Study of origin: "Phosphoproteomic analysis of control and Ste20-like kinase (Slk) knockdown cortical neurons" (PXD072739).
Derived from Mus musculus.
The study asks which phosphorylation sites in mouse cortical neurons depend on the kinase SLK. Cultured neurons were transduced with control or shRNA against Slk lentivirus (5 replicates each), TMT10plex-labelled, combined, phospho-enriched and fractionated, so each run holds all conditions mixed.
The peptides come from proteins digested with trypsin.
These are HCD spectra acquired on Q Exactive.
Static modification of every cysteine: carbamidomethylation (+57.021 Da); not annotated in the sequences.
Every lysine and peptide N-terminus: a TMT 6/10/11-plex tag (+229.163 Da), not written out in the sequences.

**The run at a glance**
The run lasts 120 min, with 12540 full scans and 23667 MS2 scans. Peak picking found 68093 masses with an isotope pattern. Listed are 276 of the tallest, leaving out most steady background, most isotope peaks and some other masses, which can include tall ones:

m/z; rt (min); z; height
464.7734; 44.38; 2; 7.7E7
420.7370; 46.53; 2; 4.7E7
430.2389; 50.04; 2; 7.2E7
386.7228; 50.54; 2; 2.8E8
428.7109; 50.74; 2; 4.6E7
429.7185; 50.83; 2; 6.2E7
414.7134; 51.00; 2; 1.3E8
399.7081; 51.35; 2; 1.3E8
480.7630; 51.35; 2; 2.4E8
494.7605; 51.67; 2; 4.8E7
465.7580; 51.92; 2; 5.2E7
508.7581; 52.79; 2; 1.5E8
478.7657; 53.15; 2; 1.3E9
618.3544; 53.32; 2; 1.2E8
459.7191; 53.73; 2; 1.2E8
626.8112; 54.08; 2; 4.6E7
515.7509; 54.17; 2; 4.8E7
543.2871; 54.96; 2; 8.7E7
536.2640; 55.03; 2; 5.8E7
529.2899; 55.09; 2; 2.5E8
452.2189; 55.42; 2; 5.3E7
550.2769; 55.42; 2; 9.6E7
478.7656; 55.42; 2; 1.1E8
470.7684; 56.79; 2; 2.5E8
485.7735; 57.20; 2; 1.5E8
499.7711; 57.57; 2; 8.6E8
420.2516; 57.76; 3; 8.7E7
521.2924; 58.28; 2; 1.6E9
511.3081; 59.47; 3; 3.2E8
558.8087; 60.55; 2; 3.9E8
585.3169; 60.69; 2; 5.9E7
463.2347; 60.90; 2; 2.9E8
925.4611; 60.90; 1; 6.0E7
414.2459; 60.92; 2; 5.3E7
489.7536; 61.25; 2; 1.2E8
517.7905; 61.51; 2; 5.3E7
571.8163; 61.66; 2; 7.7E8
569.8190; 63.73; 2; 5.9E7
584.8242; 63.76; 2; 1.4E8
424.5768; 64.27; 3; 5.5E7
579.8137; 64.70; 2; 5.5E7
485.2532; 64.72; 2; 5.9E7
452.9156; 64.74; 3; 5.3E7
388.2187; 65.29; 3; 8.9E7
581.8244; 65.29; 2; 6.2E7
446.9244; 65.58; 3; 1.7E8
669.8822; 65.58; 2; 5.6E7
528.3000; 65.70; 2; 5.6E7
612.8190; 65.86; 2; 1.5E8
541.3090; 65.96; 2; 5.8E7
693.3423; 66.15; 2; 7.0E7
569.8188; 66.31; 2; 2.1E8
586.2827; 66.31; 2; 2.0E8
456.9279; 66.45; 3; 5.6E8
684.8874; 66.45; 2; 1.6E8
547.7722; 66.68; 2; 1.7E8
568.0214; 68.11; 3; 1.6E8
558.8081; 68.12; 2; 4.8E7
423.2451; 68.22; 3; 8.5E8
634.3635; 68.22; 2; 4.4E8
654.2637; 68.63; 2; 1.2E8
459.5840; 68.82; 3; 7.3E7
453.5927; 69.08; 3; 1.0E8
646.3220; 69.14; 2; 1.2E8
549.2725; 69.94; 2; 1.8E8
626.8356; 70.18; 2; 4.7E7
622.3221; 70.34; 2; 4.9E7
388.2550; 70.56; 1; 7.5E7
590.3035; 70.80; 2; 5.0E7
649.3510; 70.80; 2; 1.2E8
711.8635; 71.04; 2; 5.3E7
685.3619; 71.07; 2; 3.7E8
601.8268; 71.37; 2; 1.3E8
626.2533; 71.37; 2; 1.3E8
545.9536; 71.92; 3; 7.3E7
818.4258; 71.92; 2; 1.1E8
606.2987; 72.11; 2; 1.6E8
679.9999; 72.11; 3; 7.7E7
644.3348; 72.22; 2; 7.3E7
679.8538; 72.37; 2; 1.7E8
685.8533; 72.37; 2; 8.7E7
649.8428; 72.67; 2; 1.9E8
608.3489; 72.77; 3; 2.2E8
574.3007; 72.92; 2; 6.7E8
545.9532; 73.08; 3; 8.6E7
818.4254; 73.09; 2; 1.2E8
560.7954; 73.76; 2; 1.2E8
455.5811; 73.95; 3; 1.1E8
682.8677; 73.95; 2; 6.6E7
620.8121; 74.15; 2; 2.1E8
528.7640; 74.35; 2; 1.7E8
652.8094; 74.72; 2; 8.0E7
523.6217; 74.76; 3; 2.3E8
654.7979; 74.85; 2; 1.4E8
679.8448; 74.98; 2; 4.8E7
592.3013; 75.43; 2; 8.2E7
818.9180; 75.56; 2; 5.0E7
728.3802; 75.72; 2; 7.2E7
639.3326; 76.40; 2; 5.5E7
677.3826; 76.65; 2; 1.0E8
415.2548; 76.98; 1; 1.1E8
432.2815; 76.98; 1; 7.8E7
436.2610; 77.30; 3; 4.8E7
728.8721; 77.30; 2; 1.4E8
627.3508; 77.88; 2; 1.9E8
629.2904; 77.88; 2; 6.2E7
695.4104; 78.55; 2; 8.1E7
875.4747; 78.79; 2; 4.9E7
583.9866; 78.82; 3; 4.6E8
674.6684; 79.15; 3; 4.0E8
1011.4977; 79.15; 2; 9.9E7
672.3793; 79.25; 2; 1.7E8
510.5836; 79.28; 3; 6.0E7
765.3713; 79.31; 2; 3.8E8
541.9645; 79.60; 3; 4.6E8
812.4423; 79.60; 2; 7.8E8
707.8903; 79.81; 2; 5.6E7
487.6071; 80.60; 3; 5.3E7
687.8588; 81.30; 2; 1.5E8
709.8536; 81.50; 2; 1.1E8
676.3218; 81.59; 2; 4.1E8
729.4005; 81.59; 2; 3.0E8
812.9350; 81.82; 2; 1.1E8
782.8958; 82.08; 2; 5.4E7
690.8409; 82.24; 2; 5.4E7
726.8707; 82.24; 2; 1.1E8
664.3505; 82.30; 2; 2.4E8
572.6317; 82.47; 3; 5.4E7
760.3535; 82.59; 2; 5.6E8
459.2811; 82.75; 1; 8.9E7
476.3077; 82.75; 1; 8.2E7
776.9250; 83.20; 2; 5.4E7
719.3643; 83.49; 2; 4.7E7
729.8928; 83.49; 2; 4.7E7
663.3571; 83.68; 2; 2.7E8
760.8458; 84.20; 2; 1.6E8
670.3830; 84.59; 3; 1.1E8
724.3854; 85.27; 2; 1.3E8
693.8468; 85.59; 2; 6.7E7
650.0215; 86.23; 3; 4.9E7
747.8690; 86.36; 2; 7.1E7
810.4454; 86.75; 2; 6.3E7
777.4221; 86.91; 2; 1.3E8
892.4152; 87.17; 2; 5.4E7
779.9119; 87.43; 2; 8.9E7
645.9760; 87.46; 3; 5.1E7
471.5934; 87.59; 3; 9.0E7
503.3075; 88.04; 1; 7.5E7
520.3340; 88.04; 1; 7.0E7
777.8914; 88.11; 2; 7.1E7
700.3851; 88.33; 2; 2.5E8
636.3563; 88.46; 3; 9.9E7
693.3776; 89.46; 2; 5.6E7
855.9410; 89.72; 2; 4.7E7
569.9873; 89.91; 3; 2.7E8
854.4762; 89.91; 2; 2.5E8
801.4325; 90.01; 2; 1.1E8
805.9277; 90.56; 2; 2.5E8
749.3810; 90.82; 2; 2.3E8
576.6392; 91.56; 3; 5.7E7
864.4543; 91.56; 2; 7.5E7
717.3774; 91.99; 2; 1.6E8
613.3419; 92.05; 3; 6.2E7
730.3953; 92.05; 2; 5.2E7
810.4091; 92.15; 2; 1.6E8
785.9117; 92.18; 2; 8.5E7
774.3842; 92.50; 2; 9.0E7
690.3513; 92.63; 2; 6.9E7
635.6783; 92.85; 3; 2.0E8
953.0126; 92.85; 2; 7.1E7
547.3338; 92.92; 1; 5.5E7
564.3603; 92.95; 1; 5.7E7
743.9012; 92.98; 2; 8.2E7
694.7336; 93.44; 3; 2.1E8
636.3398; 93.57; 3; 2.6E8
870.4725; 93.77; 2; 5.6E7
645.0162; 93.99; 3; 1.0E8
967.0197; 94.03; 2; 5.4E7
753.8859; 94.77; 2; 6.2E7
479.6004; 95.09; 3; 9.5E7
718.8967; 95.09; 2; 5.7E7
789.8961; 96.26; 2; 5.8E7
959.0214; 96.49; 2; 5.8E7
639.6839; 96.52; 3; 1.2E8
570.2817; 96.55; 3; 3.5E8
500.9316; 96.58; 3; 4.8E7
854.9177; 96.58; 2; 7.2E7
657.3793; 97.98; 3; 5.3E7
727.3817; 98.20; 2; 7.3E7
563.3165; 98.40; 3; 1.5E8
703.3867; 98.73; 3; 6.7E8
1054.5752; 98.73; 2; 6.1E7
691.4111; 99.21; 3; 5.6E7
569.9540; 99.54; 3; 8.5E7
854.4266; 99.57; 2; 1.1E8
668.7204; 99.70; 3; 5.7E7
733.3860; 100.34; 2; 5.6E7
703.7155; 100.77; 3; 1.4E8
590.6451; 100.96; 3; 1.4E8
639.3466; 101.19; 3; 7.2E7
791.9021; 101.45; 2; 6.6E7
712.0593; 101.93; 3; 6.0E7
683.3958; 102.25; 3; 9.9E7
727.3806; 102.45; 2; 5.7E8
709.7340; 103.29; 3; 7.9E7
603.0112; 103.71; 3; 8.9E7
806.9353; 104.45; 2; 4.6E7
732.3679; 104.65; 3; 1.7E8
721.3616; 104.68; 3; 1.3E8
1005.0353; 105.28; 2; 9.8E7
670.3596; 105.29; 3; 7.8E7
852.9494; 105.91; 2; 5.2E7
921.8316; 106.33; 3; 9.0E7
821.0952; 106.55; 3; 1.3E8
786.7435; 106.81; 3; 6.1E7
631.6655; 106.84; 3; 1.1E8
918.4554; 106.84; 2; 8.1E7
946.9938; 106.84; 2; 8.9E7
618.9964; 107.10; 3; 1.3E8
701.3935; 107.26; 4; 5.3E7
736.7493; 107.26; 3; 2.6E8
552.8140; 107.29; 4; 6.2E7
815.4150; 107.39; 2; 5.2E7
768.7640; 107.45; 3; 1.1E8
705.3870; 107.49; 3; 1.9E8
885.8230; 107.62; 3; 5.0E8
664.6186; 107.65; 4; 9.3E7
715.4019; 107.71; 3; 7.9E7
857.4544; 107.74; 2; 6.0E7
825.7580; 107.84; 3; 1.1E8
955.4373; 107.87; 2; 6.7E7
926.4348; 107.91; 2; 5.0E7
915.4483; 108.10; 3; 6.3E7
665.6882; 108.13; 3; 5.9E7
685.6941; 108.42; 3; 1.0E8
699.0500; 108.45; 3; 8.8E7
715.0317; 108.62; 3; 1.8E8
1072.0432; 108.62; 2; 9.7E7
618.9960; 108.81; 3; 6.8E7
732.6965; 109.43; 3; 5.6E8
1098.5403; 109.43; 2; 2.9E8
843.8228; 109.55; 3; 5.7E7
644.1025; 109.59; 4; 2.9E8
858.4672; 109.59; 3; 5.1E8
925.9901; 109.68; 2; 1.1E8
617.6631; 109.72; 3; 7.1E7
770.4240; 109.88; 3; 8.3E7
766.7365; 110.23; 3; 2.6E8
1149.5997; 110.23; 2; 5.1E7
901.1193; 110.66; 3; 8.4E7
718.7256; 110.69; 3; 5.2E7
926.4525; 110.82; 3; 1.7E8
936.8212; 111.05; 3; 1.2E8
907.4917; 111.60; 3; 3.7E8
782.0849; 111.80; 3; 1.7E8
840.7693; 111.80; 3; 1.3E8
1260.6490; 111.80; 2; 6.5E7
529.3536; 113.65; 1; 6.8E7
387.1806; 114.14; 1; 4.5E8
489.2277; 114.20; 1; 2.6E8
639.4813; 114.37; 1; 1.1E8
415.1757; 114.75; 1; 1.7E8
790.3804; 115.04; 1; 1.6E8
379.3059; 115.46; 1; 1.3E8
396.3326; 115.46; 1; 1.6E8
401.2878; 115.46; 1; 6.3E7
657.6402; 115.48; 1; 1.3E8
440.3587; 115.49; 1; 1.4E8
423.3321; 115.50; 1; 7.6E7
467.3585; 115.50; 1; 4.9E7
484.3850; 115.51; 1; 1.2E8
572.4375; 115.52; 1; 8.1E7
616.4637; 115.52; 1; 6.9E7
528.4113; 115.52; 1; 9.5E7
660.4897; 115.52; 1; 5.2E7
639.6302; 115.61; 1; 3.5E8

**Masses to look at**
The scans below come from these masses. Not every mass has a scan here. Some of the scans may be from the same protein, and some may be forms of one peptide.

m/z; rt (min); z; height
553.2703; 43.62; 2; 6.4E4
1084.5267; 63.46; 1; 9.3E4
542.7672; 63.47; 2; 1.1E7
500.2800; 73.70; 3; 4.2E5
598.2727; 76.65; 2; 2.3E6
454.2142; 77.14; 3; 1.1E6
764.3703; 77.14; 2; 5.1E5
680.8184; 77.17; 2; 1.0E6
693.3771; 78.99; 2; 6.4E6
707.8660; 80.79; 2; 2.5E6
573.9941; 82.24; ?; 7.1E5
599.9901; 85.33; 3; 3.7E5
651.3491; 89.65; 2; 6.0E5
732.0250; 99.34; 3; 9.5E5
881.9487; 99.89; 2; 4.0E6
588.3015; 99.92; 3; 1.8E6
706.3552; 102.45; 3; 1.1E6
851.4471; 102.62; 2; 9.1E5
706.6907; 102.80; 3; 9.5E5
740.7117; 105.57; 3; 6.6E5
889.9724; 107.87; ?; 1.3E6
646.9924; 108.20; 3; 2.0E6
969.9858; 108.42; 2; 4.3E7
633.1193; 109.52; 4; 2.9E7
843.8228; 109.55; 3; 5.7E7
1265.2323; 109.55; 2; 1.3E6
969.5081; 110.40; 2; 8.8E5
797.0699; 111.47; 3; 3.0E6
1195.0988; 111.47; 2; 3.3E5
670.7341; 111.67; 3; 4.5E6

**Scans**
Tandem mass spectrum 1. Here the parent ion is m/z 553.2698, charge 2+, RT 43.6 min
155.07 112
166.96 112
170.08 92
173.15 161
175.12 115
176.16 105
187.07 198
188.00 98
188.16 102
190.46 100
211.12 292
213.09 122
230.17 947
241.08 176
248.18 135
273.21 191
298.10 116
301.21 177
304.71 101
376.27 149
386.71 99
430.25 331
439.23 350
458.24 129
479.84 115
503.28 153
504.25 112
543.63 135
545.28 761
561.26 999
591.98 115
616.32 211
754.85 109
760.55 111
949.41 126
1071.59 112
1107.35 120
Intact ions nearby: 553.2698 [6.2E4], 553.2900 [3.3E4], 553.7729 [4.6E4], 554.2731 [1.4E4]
Best match: AEDEEQR [35%]; none of these [65%]
From: a variant or close relative of Heat shock cognate 71 kDa protein (Hspa8, P63017), if the peptide is right
Interpreted peaks: 561.26 = y4; 230.17 = cleaved tag; 545.28 = b3; 430.25 = b2; 273.21 = a1; 301.21 = b1; 175.12 = y1

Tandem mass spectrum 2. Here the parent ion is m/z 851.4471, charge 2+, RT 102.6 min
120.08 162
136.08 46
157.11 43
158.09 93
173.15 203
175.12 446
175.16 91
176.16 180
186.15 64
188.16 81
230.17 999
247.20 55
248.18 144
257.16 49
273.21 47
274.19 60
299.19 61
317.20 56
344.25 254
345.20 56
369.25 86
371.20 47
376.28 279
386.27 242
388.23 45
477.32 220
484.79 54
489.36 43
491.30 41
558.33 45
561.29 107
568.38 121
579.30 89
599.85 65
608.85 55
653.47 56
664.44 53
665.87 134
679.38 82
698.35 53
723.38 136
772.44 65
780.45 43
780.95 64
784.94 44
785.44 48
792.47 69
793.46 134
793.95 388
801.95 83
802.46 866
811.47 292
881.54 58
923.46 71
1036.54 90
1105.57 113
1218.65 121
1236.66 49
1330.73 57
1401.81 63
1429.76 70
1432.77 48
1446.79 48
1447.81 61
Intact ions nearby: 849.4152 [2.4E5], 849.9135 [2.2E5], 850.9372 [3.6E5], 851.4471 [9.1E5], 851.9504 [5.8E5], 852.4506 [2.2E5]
Best match: RLS[+79.9663]LAESFTNVR [99%]
From: Trafficking kinesin-binding protein 1 (Trak1, Q6PD31)
Interpreted peaks: 230.17 = cleaved tag; 802.46 = parent-H3PO4 2+; 175.12 = y1; 386.27 = b1; 120.08 = imm F; 723.38 = y6; 665.87 = b10-H3PO4 2+; 568.38 = b3-H3PO4; 1218.65 = y11-H3PO4; 1105.57 = y10-H3PO4; 158.09 = y1-NH3; 1036.54 = y9; 923.46 = y8; 274.19 = y2; 881.54 = b6-H3PO4; 1330.73 = b10-H3PO4; 608.85 = b9-H3PO4 2+; 484.79 = b7-H3PO4 2+; 257.16 = y2-NH3; 371.20 = y3-NH3; 388.23 = y3; 558.33 = b8-H3PO4 2+; 157.11 = y1-H2O

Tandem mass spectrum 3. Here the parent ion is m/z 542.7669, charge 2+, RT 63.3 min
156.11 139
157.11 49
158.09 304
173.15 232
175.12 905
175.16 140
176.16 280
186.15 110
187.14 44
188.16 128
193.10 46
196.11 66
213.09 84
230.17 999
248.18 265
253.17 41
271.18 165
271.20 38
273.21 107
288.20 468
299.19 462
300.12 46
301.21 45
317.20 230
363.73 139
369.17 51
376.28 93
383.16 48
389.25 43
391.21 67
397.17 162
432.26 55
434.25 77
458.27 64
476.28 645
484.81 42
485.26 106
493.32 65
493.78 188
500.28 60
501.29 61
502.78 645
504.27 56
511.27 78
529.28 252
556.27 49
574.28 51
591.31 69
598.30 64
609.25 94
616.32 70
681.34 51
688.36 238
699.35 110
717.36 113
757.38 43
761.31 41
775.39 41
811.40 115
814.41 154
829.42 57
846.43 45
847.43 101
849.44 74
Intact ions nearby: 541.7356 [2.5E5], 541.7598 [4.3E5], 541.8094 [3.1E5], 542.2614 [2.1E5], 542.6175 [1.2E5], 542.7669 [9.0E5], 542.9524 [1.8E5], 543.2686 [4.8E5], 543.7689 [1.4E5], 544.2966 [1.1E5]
Best match: S[+79.9663]PDSTLR [99%]
From: E3 ubiquitin-protein ligase MGRN1 (Mgrn1, Q9D074)
Interpreted peaks: 230.17 = cleaved tag; 175.12 = y1; 476.28 = y4; 288.20 = y2; 158.09 = y1-NH3; 688.36 = y6; 493.78 = parent-H3PO4 2+; 271.18 = y2-NH3; 397.17 = b1; 699.35 = b5-H3PO4; 609.25 = b3; 511.27 = b3-H3PO4; 591.31 = y5; 458.27 = y4-H2O; 598.30 = b4-H3PO4; 369.17 = a1; 574.28 = y5-NH3; 157.11 = y1-H2O; 300.12 = PDS internal; 389.25 = y3

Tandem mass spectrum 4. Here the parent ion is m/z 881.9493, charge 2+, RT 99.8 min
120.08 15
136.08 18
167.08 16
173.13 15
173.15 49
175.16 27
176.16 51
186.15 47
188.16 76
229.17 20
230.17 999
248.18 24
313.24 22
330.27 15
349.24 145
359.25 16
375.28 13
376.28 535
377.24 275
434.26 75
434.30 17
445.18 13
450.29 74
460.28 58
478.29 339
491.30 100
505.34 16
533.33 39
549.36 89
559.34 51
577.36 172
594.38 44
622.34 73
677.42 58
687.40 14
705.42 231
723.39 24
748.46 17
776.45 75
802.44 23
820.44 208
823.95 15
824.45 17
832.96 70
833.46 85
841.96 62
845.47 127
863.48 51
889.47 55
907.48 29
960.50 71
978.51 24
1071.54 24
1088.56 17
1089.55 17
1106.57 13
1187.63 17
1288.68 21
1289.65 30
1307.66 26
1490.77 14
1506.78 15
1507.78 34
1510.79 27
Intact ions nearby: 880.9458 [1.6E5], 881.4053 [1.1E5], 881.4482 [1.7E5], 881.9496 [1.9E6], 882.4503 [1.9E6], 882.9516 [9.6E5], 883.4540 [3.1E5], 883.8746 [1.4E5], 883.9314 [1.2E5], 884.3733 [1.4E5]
Best match: FTVQAS[+79.9663]PTMDK [99%]
From: Mitogen-activated protein kinase kinase kinase 9 (Map3k9, Q3U1V8)
Interpreted peaks: 230.17 = cleaved tag; 376.28 = y1; 478.29 = b2; 377.24 = b1; 705.42 = b4; 820.44 = y5; 577.36 = b3; 349.24 = a1; 845.47 = b6-H3PO4; 491.30 = y2; 549.36 = a3; 833.46 = parent-H3PO4 2+ iso1; 776.45 = b5; 450.29 = a2; 622.34 = y3; 960.50 = y7-H3PO4; 832.96 = parent-H3PO4 2+; 677.42 = a4; 460.28 = b2-H2O; 889.47 = y6-H3PO4; 559.34 = b3-H2O; 1289.65 = b10-H3PO4; 723.39 = y4; 802.44 = y5-H2O; 1288.68 = y10-H3PO4; 1088.56 = y8-H3PO4; 1187.63 = y9-H3PO4; 748.46 = a5; 359.25 = y1-NH3; 120.08 = imm F; 687.40 = b4-H2O; 445.18 = PTMD internal

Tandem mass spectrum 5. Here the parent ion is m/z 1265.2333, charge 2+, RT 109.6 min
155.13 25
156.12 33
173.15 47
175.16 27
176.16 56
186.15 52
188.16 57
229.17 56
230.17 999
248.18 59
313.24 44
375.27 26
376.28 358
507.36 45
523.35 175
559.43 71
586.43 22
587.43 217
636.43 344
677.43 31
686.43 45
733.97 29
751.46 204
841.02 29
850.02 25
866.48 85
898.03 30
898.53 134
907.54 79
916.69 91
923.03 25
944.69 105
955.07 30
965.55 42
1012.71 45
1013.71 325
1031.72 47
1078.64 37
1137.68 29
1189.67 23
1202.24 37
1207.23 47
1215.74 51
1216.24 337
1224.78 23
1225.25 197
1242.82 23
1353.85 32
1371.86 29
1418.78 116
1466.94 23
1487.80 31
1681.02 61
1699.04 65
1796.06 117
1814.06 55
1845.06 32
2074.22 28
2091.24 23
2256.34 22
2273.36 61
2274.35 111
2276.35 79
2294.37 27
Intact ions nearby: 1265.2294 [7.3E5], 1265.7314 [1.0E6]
Best match: KKS[+79.9663]PNELVDDLFK [99%]
From: NSFL1 cofactor p47 (Nsfl1c, Q9CZ44)
Interpreted peaks: 230.17 = cleaved tag; 376.28 = y1; 636.43 = y3; 1216.24 = parent-H3PO4 2+; 1013.71 = b3-H3PO4; 587.43 = b1; 751.46 = y4; 523.35 = y2; 898.53 = b10-H3PO4 2+; 1796.06 = b10-H3PO4; 1418.78 = y10; 944.69 = b2; 916.69 = a2; 866.48 = y5; 559.43 = a1; 1681.02 = b9-H3PO4; 965.55 = y6; 1078.64 = y7; 1845.06 = y12-H3PO4; 1353.85 = b6-H3PO4; 677.43 = b6-H3PO4 2+; 1487.80 = y11-H3PO4; 955.07 = b11-H3PO4 2+; 733.97 = b7-H3PO4 2+; 841.02 = b9-H3PO4 2+; 923.03 = y12-H3PO4 2+; 1466.94 = b7-H3PO4; 1189.67 = y8-H2O

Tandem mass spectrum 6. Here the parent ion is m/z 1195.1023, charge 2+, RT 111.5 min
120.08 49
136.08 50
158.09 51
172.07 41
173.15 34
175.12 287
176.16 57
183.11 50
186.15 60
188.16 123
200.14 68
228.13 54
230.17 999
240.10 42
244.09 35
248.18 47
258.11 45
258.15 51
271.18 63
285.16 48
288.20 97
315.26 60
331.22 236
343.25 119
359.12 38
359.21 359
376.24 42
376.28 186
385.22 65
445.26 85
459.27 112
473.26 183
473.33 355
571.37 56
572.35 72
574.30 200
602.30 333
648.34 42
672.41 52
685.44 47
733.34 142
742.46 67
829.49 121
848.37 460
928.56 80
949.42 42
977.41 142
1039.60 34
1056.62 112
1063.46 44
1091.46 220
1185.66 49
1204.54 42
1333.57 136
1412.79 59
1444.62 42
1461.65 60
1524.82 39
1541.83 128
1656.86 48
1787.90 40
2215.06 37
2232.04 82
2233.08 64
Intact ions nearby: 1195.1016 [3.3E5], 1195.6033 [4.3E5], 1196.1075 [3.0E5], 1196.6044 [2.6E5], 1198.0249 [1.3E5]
Best match: ENEMDENLEQVSGIIGNLR [99%]
From: Synaptosomal-associated protein 25 (Snap25, P60879)
Interpreted peaks: 230.17 = cleaved tag; 848.37 = b5; 359.21 = b1; 602.30 = b3; 175.12 = y1; 331.22 = a1; 1091.46 = b7; 574.30 = a3; 473.26 = b2; 977.41 = b6; 733.34 = b4; 1333.57 = b9; 1541.83 = y14; 829.49 = y8; 459.27 = y4; 1056.62 = y10; 288.20 = y2; 445.26 = a2; 928.56 = y9; 572.35 = y5; 200.14 = NL-CO internal; 742.46 = y7; 385.22 = y3-NH3; 271.18 = y2-NH3; 1461.65 = b10; 1412.79 = y13; 228.13 = NL internal; 258.15 = SGI internal; 158.09 = y1-NH3; 1185.66 = y11; 1656.86 = y15; 285.16 = IGN internal; 685.44 = y6; 258.11 = EQ internal; 1063.46 = a7; 240.10 = EQ-H2O internal; 949.42 = a6; 1204.54 = b8; 1444.62 = b10-NH3; 172.07 = GN internal; 1787.90 = y16; 359.12 = DEN internal; 2215.06 = b18; 244.09 = NE internal; 1039.60 = y10-NH3

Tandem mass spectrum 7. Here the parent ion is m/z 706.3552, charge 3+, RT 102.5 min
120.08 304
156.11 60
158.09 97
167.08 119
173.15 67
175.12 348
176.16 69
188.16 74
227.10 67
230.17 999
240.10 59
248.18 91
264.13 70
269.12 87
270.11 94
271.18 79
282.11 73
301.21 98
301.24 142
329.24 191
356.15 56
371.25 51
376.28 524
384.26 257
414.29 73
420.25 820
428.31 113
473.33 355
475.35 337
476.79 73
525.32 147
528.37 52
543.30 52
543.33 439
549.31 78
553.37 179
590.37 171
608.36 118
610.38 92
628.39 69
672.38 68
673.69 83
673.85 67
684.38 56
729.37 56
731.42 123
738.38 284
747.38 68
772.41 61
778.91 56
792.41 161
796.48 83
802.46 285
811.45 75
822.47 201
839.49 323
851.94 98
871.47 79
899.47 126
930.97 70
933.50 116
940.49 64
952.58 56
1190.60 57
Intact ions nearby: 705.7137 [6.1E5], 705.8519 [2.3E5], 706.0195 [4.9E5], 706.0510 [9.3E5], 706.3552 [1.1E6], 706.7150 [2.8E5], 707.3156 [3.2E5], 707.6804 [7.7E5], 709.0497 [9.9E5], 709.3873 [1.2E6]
Best match: VVDEREQMAIS[+79.9663]GGFIR picked at isotope +1 [99%]
From: Synaptosomal-associated protein 25 (Snap25, P60879)
Interpreted peaks: 230.17 = cleaved tag; 543.33 = b3; 175.12 = y1; 120.08 = imm F; 802.46 = y8-H3PO4; 738.38 = y13-H3PO4 2+; 329.24 = b1; 792.41 = b13-H3PO4 2+; 525.32 = b3-H2O; 301.24 = a1; 731.42 = y7-H3PO4; 933.50 = y9-H3PO4; 428.31 = b2; 158.09 = y1-NH3; 271.18 = y2-NH3; 549.31 = y5; 811.45 = b5-NH3; 672.38 = b4; 673.85 = y12-H3PO4 2+; 940.49 = b6-NH3; 1190.60 = y11-H3PO4; 543.30 = b7 2+

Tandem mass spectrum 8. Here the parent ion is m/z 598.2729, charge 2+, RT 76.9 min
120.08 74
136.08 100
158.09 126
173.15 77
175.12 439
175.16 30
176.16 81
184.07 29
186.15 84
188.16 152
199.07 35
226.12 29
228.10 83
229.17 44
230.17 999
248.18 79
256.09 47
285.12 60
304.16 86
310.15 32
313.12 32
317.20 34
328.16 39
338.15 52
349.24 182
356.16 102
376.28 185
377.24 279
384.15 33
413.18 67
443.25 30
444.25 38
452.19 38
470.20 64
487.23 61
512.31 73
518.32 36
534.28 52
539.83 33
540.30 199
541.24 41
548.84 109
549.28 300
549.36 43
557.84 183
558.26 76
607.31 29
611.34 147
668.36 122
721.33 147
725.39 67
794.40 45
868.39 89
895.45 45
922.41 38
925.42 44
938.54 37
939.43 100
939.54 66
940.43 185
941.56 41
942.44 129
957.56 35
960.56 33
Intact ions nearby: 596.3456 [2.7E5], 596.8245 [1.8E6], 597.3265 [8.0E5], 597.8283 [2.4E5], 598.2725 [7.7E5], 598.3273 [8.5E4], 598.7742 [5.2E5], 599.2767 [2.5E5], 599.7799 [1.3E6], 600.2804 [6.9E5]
Best match: FYAGGS[+79.9663]ER [99%]
From: NSFL1 cofactor p47 (Nsfl1c, Q9CZ44)
Interpreted peaks: 230.17 = cleaved tag; 175.12 = y1; 549.28 = parent-H3PO4 2+; 377.24 = b1; 540.30 = b2; 349.24 = a1; 721.33 = y7-H3PO4; 611.34 = b3; 158.09 = y1-NH3; 668.36 = b4; 136.08 = imm Y; 304.16 = y2; 558.26 = y6-H3PO4; 120.08 = imm F; 512.31 = a2; 725.39 = b5; 487.23 = y5-H3PO4; 794.40 = b6-H3PO4

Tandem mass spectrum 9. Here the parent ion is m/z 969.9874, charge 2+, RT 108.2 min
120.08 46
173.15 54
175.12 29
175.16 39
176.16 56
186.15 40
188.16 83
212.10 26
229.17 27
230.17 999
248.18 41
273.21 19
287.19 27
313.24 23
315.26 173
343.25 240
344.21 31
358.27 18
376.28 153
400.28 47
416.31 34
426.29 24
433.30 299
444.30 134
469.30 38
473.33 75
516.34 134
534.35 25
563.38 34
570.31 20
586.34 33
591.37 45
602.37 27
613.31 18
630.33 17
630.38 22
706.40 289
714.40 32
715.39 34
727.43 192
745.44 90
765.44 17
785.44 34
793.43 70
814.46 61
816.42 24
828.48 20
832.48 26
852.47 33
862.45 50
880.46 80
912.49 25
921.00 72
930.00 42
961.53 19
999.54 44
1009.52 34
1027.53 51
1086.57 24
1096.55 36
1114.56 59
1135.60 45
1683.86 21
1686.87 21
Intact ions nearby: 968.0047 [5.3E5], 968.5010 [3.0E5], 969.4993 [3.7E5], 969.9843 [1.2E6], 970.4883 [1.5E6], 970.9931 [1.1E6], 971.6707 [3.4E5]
Best match: LTFDSSFS[+79.9663]PNTGK [65%]; LTFDSSFSPNT[+79.9663]GK [30%]
Too few site-determining ions to place the modification firmly.
From: Non-selective voltage-gated ion channel VDAC1 (Vdac1, Q60932)
Interpreted peaks, assuming the first: 230.17 = cleaved tag; 433.30 = y2; 706.40 = b4; 343.25 = b1; 727.43 = y5-H2O; 315.26 = a1; 376.28 = y1; 516.34 = y3-H2O; 444.30 = b2; 745.44 = y5; 880.46 = b6; 921.00 = parent-H3PO4 2+; 793.43 = b5; 814.46 = y6-H3PO4; 1027.53 = b7; 862.45 = b6-H2O; 120.08 = imm F; 1135.60 = y9-H3PO4; 591.37 = b3; 999.54 = a7; 1096.55 = b8-H3PO4; 563.38 = a3; 416.31 = a2; 1009.52 = b7-H2O; 852.47 = a6; 212.10 = PN internal; 534.35 = y3; 426.29 = b2-H2O; 630.38 = y4-H2O; 961.53 = y7-H3PO4; 358.27 = y1-H2O; 765.44 = a5

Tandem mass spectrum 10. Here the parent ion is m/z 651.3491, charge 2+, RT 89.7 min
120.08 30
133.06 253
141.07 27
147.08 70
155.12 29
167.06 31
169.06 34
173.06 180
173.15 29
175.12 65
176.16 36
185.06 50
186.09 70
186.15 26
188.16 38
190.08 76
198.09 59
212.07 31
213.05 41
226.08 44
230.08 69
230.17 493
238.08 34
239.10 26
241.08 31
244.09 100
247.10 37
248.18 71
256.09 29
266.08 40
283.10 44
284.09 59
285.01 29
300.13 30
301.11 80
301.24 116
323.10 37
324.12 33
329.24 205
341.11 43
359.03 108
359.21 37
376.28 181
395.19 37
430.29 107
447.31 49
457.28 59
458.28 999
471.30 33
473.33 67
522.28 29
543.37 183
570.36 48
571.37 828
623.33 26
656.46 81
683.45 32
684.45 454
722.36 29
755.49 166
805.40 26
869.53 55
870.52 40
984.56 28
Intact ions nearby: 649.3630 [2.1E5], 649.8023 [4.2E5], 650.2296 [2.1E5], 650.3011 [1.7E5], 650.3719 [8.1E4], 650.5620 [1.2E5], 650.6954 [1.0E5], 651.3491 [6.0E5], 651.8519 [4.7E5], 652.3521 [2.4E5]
Best match: VEIIANDQGN [99%]
From: Heat shock cognate 71 kDa protein (Hspa8, P63017) (or a close relative)
Interpreted peaks: 458.28 = b2; 571.37 = b3; 230.17 = cleaved tag; 684.45 = b4; 133.06 = y1; 329.24 = b1; 543.37 = a3; 173.06 = y2-NH3; 755.49 = b5; 301.24 = a1; 430.29 = a2; 244.09 = DQ internal; 656.46 = a4; 301.11 = y3-NH3; 190.08 = y2; 186.09 = AN internal; 230.08 = ND internal; 869.53 = b6; 300.13 = y3-H2O; 984.56 = b7

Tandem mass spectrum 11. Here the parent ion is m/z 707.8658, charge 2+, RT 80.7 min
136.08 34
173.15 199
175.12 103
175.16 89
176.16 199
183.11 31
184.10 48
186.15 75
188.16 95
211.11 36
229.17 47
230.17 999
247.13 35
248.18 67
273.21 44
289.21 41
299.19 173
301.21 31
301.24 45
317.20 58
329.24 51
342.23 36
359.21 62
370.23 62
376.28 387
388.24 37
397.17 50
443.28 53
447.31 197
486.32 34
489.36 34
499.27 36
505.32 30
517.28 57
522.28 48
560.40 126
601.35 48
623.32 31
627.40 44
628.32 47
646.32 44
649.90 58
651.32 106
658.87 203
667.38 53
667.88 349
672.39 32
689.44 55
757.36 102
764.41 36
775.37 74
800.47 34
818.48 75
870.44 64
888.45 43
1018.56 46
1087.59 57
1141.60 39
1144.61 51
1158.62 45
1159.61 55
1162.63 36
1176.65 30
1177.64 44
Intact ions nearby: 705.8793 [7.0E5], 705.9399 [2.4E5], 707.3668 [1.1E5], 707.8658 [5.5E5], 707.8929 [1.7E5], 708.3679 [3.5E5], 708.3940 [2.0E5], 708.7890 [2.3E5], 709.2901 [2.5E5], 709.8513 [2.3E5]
Best match: S[+79.9663]AEEELAK [99%]
From: Megakaryocyte-associated tyrosine-protein kinase (Matk, P41242)
Interpreted peaks: 230.17 = cleaved tag; 376.28 = y1; 658.87 = parent-H3PO4 2+; 447.31 = y2; 560.40 = y3; 757.36 = b5-H3PO4; 818.48 = y5; 870.44 = b6-H3PO4; 370.23 = b2-H3PO4; 689.44 = y4; 397.17 = b1; 628.32 = b4-H3PO4; 1018.56 = y7; 499.27 = b3-H3PO4; 800.47 = y5-H2O

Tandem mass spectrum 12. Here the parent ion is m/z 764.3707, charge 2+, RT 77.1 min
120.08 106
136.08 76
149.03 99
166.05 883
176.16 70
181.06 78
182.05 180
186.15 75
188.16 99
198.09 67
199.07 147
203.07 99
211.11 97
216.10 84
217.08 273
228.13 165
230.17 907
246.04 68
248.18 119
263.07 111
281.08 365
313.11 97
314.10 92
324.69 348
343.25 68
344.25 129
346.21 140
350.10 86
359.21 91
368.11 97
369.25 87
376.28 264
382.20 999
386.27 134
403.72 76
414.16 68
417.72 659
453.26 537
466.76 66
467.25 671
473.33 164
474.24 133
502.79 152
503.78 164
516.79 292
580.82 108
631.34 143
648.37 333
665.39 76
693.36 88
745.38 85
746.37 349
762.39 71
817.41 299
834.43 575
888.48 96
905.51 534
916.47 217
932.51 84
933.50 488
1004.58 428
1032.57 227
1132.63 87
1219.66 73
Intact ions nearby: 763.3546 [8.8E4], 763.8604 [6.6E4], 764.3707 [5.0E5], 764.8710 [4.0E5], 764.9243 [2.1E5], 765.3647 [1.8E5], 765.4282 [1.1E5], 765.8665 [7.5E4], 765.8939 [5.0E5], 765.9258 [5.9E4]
Best match: RFDDAVVQSDM[+15.9949] [99%]
From: Heat shock cognate 71 kDa protein (Hspa8, P63017)
Interpreted peaks: 230.17 = cleaved tag; 166.05 = y1; 467.25 = b6 2+; 417.72 = b5 2+; 834.43 = b5; 905.51 = a6; 933.50 = b6; 1004.58 = a7; 281.08 = y2; 746.37 = b4-NH3; 648.37 = b3; 817.41 = b5-NH3; 516.79 = b7 2+; 217.08 = y2-CH4SO; 1032.57 = b7; 916.47 = b6-NH3; 228.13 = VQ internal; 631.34 = b3-NH3; 386.27 = b1; 263.07 = y2-H2O; 580.82 = b8 2+; 120.08 = imm F; 203.07 = SD internal; 368.11 = y3; 350.10 = y3-H2O; 745.38 = b4-H2O; 216.10 = QS internal; 198.09 = QS-H2O internal

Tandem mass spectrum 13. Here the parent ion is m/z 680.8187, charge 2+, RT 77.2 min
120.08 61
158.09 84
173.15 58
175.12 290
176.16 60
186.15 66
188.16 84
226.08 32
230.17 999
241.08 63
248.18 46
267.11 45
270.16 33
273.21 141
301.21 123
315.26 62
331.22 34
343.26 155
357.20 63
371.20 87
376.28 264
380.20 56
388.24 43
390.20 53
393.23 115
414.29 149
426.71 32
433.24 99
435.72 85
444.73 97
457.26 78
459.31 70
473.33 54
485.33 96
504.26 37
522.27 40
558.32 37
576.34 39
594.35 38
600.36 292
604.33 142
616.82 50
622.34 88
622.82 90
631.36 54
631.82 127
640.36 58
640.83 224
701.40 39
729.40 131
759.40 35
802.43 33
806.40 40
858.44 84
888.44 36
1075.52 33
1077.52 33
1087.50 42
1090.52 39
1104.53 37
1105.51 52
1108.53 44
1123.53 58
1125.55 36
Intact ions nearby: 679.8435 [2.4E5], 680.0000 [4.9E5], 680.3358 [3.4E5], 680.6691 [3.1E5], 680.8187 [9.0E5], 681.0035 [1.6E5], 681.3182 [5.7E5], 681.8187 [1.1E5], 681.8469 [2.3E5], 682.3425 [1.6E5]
Best match: ASS[+79.9663]FHEFAR [98%]
From: TBC1 domain family, member 22B (Tbc1d22b, Q80VE5)
Interpreted peaks: 230.17 = cleaved tag; 175.12 = y1; 604.33 = b4-H3PO4; 273.21 = a1; 631.82 = parent-H3PO4 2+; 301.21 = b1; 393.23 = y3; 371.20 = b5-H3PO4 2+; 435.72 = b6-H3PO4 2+; 158.09 = y1-NH3; 457.26 = b3-H3PO4; 120.08 = imm F; 388.24 = b2; 806.40 = y6; 522.27 = y4; 504.26 = y4-H2O
Probable co-eluting peptide: LAADEEENADNNM[+15.9949]K, 3+, precursor 680.00. Ions: 376.28 = y1; 414.29 = b2; 485.33 = b3; 600.36 = b4; 729.40 = b5; 858.44 = b6

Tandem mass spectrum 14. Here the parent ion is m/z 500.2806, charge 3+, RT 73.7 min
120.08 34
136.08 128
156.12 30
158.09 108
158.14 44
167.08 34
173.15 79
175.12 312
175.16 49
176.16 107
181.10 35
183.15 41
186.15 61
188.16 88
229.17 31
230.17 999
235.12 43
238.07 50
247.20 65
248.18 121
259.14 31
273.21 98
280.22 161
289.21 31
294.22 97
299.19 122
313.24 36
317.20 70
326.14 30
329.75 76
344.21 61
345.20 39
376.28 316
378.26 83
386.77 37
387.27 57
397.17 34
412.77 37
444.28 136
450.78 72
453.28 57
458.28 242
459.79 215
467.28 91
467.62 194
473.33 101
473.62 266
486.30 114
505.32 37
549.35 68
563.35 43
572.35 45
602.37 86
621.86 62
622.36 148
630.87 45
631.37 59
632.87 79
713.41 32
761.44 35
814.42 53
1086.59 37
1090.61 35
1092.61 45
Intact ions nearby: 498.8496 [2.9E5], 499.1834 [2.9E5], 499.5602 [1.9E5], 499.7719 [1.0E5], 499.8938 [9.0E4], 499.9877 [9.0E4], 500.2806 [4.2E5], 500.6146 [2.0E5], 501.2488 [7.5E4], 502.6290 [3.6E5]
Best match: KVS[+79.9663]CPLTR [98%]
From: F-BAR domain only protein 1 (Fcho1, Q8K285)
Interpreted peaks: 230.17 = cleaved tag; 175.12 = y1; 458.28 = b4-H3PO4 2+; 467.62 = parent-H3PO4 3+; 486.30 = y4; 158.09 = y1-NH3; 294.22 = b1 2+; 378.26 = b3-H3PO4 2+; 814.42 = y7-H3PO4; 563.35 = b6-H3PO4 2+; 259.14 = y2-NH3

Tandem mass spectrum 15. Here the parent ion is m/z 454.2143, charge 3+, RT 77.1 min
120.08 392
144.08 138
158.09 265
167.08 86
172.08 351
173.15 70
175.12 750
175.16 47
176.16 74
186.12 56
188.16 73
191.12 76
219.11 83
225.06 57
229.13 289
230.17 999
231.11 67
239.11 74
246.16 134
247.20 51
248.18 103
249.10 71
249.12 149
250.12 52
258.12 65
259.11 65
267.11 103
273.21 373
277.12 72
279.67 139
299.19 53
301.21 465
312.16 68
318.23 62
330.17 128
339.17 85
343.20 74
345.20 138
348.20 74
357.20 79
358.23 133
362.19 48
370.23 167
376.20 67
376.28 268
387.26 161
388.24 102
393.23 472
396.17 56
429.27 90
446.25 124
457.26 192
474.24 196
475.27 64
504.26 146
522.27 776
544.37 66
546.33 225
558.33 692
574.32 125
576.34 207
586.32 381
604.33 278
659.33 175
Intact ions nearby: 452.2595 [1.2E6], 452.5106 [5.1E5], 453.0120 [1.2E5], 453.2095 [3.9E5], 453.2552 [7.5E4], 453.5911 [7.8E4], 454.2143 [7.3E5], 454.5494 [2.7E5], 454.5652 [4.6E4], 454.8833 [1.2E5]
Same neutral mass as scan 13, in a different charge state and at about the same time. The peaks in common include that scan's b1, b2, y1, y3 and y4.
Best match: ASS[+79.9663]FHEFAR [95%]; AS[+79.9663]SFHEFAR [5%]
Too few site-determining ions to place the modification firmly.
From: TBC1 domain family, member 22B (Tbc1d22b, Q80VE5)
Interpreted peaks, assuming the first: 230.17 = cleaved tag; 522.27 = y4; 175.12 = y1; 393.23 = y3; 301.21 = b1; 120.08 = imm F; 273.21 = a1; 229.13 = y2-NH3; 604.33 = b4-H3PO4; 158.09 = y1-NH3; 457.26 = b3-H3PO4; 659.33 = y5; 370.23 = b2-H2O; 249.12 = EF-CO internal; 504.26 = y4-H2O; 246.16 = y2; 330.17 = y5 2+; 267.11 = HE internal; 388.24 = b2; 219.11 = FA internal; 191.12 = FA-CO internal; 239.11 = HE-CO internal; 277.12 = EF internal; 249.10 = HE-H2O internal; 376.20 = y3-NH3; 259.11 = EF-H2O internal

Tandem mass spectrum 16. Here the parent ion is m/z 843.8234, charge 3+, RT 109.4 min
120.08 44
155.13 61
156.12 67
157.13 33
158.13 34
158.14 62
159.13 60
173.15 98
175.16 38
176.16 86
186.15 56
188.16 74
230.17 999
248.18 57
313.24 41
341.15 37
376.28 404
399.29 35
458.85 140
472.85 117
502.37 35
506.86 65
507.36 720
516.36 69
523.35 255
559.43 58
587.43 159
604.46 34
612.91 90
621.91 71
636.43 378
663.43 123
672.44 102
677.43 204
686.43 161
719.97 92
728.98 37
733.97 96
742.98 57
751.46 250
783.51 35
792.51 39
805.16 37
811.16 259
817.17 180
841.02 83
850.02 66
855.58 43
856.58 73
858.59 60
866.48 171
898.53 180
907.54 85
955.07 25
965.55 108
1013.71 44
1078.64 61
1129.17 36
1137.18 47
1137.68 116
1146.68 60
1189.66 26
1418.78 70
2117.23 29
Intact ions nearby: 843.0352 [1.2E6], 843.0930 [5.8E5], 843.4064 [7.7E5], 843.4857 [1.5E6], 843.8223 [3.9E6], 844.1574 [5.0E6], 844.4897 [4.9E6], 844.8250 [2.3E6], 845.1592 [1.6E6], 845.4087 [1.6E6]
The same neutral mass as scan 5, in a different charge state and at about the same time. Shared peaks include that scan's y1, y2, y3, y4, y5, y6, y7 and y10.
Best match: KKS[+79.9663]PNELVDDLFK [99%]
From: NSFL1 cofactor p47 (Nsfl1c, Q9CZ44)
Interpreted peaks: 230.17 = cleaved tag; 507.36 = b3-H3PO4 2+; 376.28 = y1; 636.43 = y3; 811.16 = parent-H3PO4 3+; 523.35 = y2; 751.46 = y4; 677.43 = b6-H3PO4 2+; 898.53 = b10-H3PO4 2+; 866.48 = y5; 587.43 = b1; 472.85 = b2 2+; 965.55 = y6; 733.97 = b7-H3PO4 2+; 612.91 = b5-H3PO4 2+; 841.02 = b9-H3PO4 2+; 1418.78 = y10; 1078.64 = y7; 559.43 = a1; 1013.71 = b3-H3PO4; 120.08 = imm F; 341.15 = PNE internal; 783.51 = b8-H3PO4 2+; 1189.66 = y8-H2O; 955.07 = b11-H3PO4 2+

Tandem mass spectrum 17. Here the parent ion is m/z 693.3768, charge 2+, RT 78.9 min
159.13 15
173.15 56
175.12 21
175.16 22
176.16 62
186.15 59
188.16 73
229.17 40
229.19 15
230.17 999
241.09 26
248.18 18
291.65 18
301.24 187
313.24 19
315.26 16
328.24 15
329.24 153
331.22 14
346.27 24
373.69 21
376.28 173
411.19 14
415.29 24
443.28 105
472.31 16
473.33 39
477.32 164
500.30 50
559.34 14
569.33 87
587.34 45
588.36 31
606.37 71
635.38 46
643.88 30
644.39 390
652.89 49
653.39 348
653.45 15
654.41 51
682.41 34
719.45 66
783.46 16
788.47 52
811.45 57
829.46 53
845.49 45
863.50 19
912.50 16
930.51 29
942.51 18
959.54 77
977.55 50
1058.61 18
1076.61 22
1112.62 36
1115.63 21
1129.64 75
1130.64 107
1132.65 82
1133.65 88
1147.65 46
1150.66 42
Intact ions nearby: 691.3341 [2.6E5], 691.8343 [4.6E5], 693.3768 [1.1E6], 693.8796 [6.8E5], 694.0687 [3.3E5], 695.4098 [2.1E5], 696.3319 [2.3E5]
Best match: VNGS[+79.9663]LETK [99%]
From: Non-selective voltage-gated ion channel VDAC1 (Vdac1, Q60932)
Interpreted peaks: 230.17 = cleaved tag; 644.39 = parent-H3PO4 2+; 301.24 = a1; 376.28 = y1; 477.32 = y2; 329.24 = b1; 443.28 = b2; 569.33 = b4-H3PO4; 959.54 = y7-H3PO4; 606.37 = y3; 719.45 = y4; 811.45 = b6-H3PO4; 788.47 = y5-H3PO4; 500.30 = b3; 845.49 = y6-H3PO4; 682.41 = b5-H3PO4; 588.36 = y3-H2O; 415.29 = a2; 472.31 = a3; 912.50 = b7-H3PO4

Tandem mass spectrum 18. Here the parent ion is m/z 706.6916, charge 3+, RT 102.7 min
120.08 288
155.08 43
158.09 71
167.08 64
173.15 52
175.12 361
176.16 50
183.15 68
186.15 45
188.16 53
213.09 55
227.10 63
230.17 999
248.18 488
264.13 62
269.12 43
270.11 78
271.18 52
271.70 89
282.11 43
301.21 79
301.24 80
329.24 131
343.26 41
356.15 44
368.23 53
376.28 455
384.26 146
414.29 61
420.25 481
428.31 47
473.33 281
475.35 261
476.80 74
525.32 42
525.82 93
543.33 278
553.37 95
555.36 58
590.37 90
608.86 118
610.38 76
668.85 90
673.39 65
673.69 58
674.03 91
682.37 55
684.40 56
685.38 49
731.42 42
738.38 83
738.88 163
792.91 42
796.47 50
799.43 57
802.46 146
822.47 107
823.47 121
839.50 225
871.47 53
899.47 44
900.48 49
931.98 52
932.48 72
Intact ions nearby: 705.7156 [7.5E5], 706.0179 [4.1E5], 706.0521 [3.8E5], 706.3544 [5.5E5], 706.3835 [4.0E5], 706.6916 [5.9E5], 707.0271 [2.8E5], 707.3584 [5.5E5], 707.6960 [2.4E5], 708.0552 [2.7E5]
Best match: VVDEREQMAIS[+79.9663]GGFIR picked at isotope +2 [85%]; none of these [15%]
From: Synaptosomal-associated protein 25 (Snap25, P60879)
Interpreted peaks: 230.17 = cleaved tag; 175.12 = y1; 120.08 = imm F; 543.33 = b3; 738.88 = y13-H3PO4 2+ iso1; 802.46 = y8-H3PO4; 329.24 = b1; 738.38 = y13-H3PO4 2+; 301.24 = a1; 158.09 = y1-NH3; 271.18 = y2-NH3; 428.31 = b2; 731.42 = y7-H3PO4; 525.32 = b3-H2O

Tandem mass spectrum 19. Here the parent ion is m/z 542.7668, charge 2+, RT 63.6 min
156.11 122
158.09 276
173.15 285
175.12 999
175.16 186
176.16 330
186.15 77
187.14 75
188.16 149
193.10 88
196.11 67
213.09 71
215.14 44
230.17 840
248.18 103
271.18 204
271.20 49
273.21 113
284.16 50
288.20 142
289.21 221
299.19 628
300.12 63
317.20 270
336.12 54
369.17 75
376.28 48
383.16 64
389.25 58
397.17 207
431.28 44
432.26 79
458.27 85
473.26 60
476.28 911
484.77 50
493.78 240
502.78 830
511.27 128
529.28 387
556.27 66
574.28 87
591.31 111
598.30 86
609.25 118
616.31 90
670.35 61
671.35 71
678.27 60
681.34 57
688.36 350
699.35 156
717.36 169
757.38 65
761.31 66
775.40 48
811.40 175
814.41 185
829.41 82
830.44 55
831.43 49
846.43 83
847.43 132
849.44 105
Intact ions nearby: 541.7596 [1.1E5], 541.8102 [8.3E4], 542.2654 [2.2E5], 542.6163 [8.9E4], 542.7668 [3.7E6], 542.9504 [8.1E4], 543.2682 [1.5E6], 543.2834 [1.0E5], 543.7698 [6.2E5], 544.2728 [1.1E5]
Same precursor as scan 3 and at about the same time. The peaks in common include scan 3's b1, b3, y1, y2, y3, y4, y5 and y6.
Best match: S[+79.9663]PDSTLR [99%]
From: E3 ubiquitin-protein ligase MGRN1 (Mgrn1, Q9D074)
Interpreted peaks: 175.12 = y1; 476.28 = y4; 230.17 = cleaved tag; 688.36 = y6; 158.09 = y1-NH3; 493.78 = parent-H3PO4 2+; 397.17 = b1; 271.18 = y2-NH3; 699.35 = b5-H3PO4; 288.20 = y2; 511.27 = b3-H3PO4; 609.25 = b3; 591.31 = y5; 574.28 = y5-NH3; 598.30 = b4-H3PO4; 458.27 = y4-H2O; 369.17 = a1; 300.12 = PDS internal; 670.35 = y6-H2O; 678.27 = b4-H2O; 389.25 = y3

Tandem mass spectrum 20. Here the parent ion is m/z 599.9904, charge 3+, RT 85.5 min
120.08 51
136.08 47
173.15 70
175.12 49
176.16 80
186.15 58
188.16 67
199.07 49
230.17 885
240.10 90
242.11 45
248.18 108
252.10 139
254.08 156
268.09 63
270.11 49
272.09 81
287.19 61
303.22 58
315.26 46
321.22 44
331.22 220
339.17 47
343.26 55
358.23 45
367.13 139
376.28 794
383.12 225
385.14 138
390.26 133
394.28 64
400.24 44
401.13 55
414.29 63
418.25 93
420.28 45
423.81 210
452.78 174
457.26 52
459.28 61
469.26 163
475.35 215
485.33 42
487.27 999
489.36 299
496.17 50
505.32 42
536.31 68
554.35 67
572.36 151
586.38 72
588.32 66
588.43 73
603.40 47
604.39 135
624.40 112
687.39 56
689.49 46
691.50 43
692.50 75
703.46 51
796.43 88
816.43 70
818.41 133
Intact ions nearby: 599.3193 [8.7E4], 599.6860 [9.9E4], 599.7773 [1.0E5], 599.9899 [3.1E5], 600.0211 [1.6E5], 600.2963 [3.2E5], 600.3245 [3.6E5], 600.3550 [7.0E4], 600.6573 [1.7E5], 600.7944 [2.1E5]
Best match: LAARPPS[+79.9663]PYCK [99%]
From: Fibrosin-like 1 (Fbrsl1, E9Q9T0)
Interpreted peaks: 230.17 = cleaved tag; 376.28 = y1; 452.78 = b7-H3PO4 2+; 624.40 = b4-NH3; 796.43 = y4; 536.31 = y2; 414.29 = b2; 343.26 = b1; 136.08 = imm Y; 315.26 = a1; 321.22 = b4 2+; 485.33 = b3

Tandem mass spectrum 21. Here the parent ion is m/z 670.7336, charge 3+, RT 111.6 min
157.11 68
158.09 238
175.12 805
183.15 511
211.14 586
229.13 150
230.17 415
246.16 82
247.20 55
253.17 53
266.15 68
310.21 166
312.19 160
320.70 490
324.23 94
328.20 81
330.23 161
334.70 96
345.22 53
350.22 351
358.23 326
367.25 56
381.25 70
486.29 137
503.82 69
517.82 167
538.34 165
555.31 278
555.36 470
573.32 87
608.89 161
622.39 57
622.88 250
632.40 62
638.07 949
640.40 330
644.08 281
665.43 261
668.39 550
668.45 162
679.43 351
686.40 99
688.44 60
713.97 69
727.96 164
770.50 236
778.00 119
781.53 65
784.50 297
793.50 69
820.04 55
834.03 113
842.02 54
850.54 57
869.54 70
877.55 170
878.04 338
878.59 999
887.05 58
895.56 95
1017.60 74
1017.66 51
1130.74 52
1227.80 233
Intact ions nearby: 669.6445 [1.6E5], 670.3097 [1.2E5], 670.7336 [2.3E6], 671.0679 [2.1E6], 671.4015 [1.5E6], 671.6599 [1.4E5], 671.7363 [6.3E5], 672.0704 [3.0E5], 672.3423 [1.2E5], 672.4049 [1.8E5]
Best match: QQS[+79.9663]LPLRPIIPLVAR [99%]
From: TBC1 domain family, member 22B (Tbc1d22b, Q80VE5)
Interpreted peaks: 878.59 = y8; 638.07 = parent-H3PO4 3+; 175.12 = y1; 211.14 = LP internal; 668.39 = b4-H3PO4; 183.15 = LP-CO internal; 555.36 = y5; 230.17 = cleaved tag; 679.43 = b10-H3PO4 2+; 358.23 = b1; 784.50 = b12-H3PO4 2+; 555.31 = b3-H3PO4; 158.09 = y1-NH3; 1227.80 = y11-NH3; 517.82 = b7-H3PO4 2+; 310.21 = PLV internal; 538.34 = y5-NH3; 727.96 = b11-H3PO4 2+; 668.45 = y6; 330.23 = a1; 229.13 = y2-NH3; 486.29 = b2; 778.00 = y14-H3PO4 2+; 834.03 = b13-H3PO4 2+; 324.23 = LPL internal; 246.16 = y2; 328.20 = y3-NH3; 381.25 = PLVA internal; 713.97 = y13-H3PO4 2+; 157.11 = y1-H2O; 781.53 = y7; 367.25 = PLR internal; 345.22 = y3; 1130.74 = y10-NH3; 1017.66 = y9-NH3

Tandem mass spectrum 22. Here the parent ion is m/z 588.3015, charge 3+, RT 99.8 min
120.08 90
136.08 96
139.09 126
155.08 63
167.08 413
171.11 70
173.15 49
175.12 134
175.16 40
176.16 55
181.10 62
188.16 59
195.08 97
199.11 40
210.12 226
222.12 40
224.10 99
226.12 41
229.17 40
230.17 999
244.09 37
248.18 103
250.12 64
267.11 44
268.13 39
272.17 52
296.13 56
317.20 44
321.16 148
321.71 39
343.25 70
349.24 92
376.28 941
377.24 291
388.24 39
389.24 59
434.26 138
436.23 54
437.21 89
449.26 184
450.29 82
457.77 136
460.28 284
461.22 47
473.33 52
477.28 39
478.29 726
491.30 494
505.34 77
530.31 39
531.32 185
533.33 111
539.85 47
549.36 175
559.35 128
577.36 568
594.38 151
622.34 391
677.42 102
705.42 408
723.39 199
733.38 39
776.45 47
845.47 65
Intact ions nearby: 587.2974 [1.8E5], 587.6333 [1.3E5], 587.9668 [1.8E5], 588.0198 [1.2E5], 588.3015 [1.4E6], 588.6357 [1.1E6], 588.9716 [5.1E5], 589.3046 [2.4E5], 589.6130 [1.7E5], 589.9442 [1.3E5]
Same neutral mass as scan 4, in a different charge state and at about the same time. Recurring here: scan 4's b2, b3, b4, b5, y1, y2, y3 and y4.
Best match: FTVQAS[+79.9663]PTMDK [99%]
From: Mitogen-activated protein kinase kinase kinase 9 (Map3k9, Q3U1V8)
Interpreted peaks: 230.17 = cleaved tag; 376.28 = y1; 478.29 = b2; 577.36 = b3; 491.30 = y2; 705.42 = b4; 622.34 = y3; 377.24 = b1; 460.28 = b2-H2O; 723.39 = y4; 549.36 = a3; 559.35 = b3-H2O; 677.42 = a4; 349.24 = a1; 120.08 = imm F; 450.29 = a2; 171.11 = PT-CO internal; 845.47 = b6-H3PO4; 181.10 = PT-H2O internal; 776.45 = b5; 199.11 = PT internal

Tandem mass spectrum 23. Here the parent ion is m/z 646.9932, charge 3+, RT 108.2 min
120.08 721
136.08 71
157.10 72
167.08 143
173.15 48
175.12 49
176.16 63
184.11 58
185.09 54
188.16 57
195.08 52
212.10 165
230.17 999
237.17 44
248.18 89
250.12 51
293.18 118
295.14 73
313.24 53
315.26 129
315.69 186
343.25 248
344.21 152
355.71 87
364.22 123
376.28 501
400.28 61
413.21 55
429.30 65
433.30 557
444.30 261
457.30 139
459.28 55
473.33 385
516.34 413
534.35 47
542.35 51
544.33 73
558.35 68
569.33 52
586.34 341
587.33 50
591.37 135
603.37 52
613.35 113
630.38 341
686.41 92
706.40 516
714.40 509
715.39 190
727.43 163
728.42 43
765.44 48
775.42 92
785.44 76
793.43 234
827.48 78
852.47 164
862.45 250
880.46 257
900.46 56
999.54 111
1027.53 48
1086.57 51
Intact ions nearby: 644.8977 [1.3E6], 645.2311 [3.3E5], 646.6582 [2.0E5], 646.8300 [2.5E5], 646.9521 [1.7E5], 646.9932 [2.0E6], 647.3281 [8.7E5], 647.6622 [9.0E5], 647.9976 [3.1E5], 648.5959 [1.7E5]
Best match: LTFDSSFSPNT[+79.9663]GK [95%]
From: Non-selective voltage-gated ion channel VDAC1 (Vdac1, Q60932)
Interpreted peaks: 230.17 = cleaved tag; 120.08 = imm F; 433.30 = y2; 706.40 = b4; 376.28 = y1; 516.34 = y3-H3PO4; 630.38 = y4-H3PO4; 444.30 = b2; 880.46 = b6; 862.45 = b6-H2O; 343.25 = b1; 793.43 = b5; 315.69 = y4-H3PO4 2+; 212.10 = PN internal; 852.47 = a6; 727.43 = y5-H3PO4; 167.08 = SP-H2O internal; 591.37 = b3; 315.26 = a1; 364.22 = y5-H3PO4 2+; 999.54 = a7; 775.42 = b5-H2O; 157.10 = SP-CO internal; 184.11 = PN-CO internal; 413.21 = y5 2+; 185.09 = SP internal; 765.44 = a5; 1027.53 = b7

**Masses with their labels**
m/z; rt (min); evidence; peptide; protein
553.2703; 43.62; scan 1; AEDEEQR (only a guess); a variant or close relative of Hspa8, if the peptide is right
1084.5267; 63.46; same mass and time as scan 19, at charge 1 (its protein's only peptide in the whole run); S[+79.9663]PDSTLR; Mgrn1 (rests on one peptide)
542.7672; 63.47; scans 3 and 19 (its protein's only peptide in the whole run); S[+79.9663]PDSTLR; Mgrn1 (rests on one peptide)
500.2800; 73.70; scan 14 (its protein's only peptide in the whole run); KVS[+79.9663]CPLTR; Fcho1 (rests on one peptide)
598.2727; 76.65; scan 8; FYAGGS[+79.9663]ER; Nsfl1c
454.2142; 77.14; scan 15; ASS[+79.9663]FHEFAR (site uncertain); Tbc1d22b
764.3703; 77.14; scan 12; RFDDAVVQSDM[+15.9949]; Hspa8
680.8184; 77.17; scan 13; ASS[+79.9663]FHEFAR; Tbc1d22b
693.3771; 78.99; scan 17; VNGS[+79.9663]LETK; Vdac1
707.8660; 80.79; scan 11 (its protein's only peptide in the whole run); S[+79.9663]AEEELAK; Matk (rests on one peptide)
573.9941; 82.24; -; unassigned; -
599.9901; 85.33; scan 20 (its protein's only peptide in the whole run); LAARPPS[+79.9663]PYCK; Fbrsl1 (rests on one peptide)
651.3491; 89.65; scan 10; VEIIANDQGN; Hspa8 (or a close relative)
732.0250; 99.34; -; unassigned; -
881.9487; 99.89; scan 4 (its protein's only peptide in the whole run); FTVQAS[+79.9663]PTMDK; Map3k9 (rests on one peptide)
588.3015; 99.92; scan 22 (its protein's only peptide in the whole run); FTVQAS[+79.9663]PTMDK; Map3k9 (rests on one peptide)
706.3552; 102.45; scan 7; VVDEREQMAIS[+79.9663]GGFIR picked at isotope +1; Snap25
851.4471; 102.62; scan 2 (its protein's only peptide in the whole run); RLS[+79.9663]LAESFTNVR; Trak1 (rests on one peptide)
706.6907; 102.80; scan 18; VVDEREQMAIS[+79.9663]GGFIR picked at isotope +2; Snap25
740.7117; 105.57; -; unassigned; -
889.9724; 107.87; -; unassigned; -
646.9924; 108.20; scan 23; LTFDSSFSPNT[+79.9663]GK; Vdac1
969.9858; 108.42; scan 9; LTFDSSFS[+79.9663]PNTGK (site uncertain); Vdac1
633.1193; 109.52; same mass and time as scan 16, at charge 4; KKS[+79.9663]PNELVDDLFK; Nsfl1c
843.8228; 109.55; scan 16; KKS[+79.9663]PNELVDDLFK; Nsfl1c
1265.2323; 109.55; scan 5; KKS[+79.9663]PNELVDDLFK; Nsfl1c
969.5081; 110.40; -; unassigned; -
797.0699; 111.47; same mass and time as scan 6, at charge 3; ENEMDENLEQVSGIIGNLR; Snap25
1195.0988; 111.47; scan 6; ENEMDENLEQVSGIIGNLR; Snap25
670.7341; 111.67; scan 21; QQS[+79.9663]LPLRPIIPLVAR; Tbc1d22b

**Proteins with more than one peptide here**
- Scans 5, 8 and 16: 2 peptides of NSFL1 cofactor p47 (Nsfl1c, Q9CZ44). These scans cover residues 94-101 and 112-124 of its 370 residues.
- Scans 6, 7 and 18: 2 peptides of Synaptosomal-associated protein 25 (Snap25, P60879). These scans cover residues 120-135 and 143-161 of its 206 residues.
- Scans 9, 17 and 23: 2 peptides of Non-selective voltage-gated ion channel VDAC1 (Vdac1, Q60932). These scans cover residues 67-74 and 110-122 of its 296 residues.
- Scans 10 and 12: 2 peptides of Heat shock cognate 71 kDa protein (Hspa8, P63017). These scans cover residues 26-35 and 77-87 of its 646 residues. 1 of the peptides could also come from a close relative. Scan 1 may belong here too.
- Scans 13, 15 and 21: 2 peptides of TBC1 domain family, member 22B (Tbc1d22b, Q80VE5). These scans cover residues 56-64 and 152-166 of its 505 residues.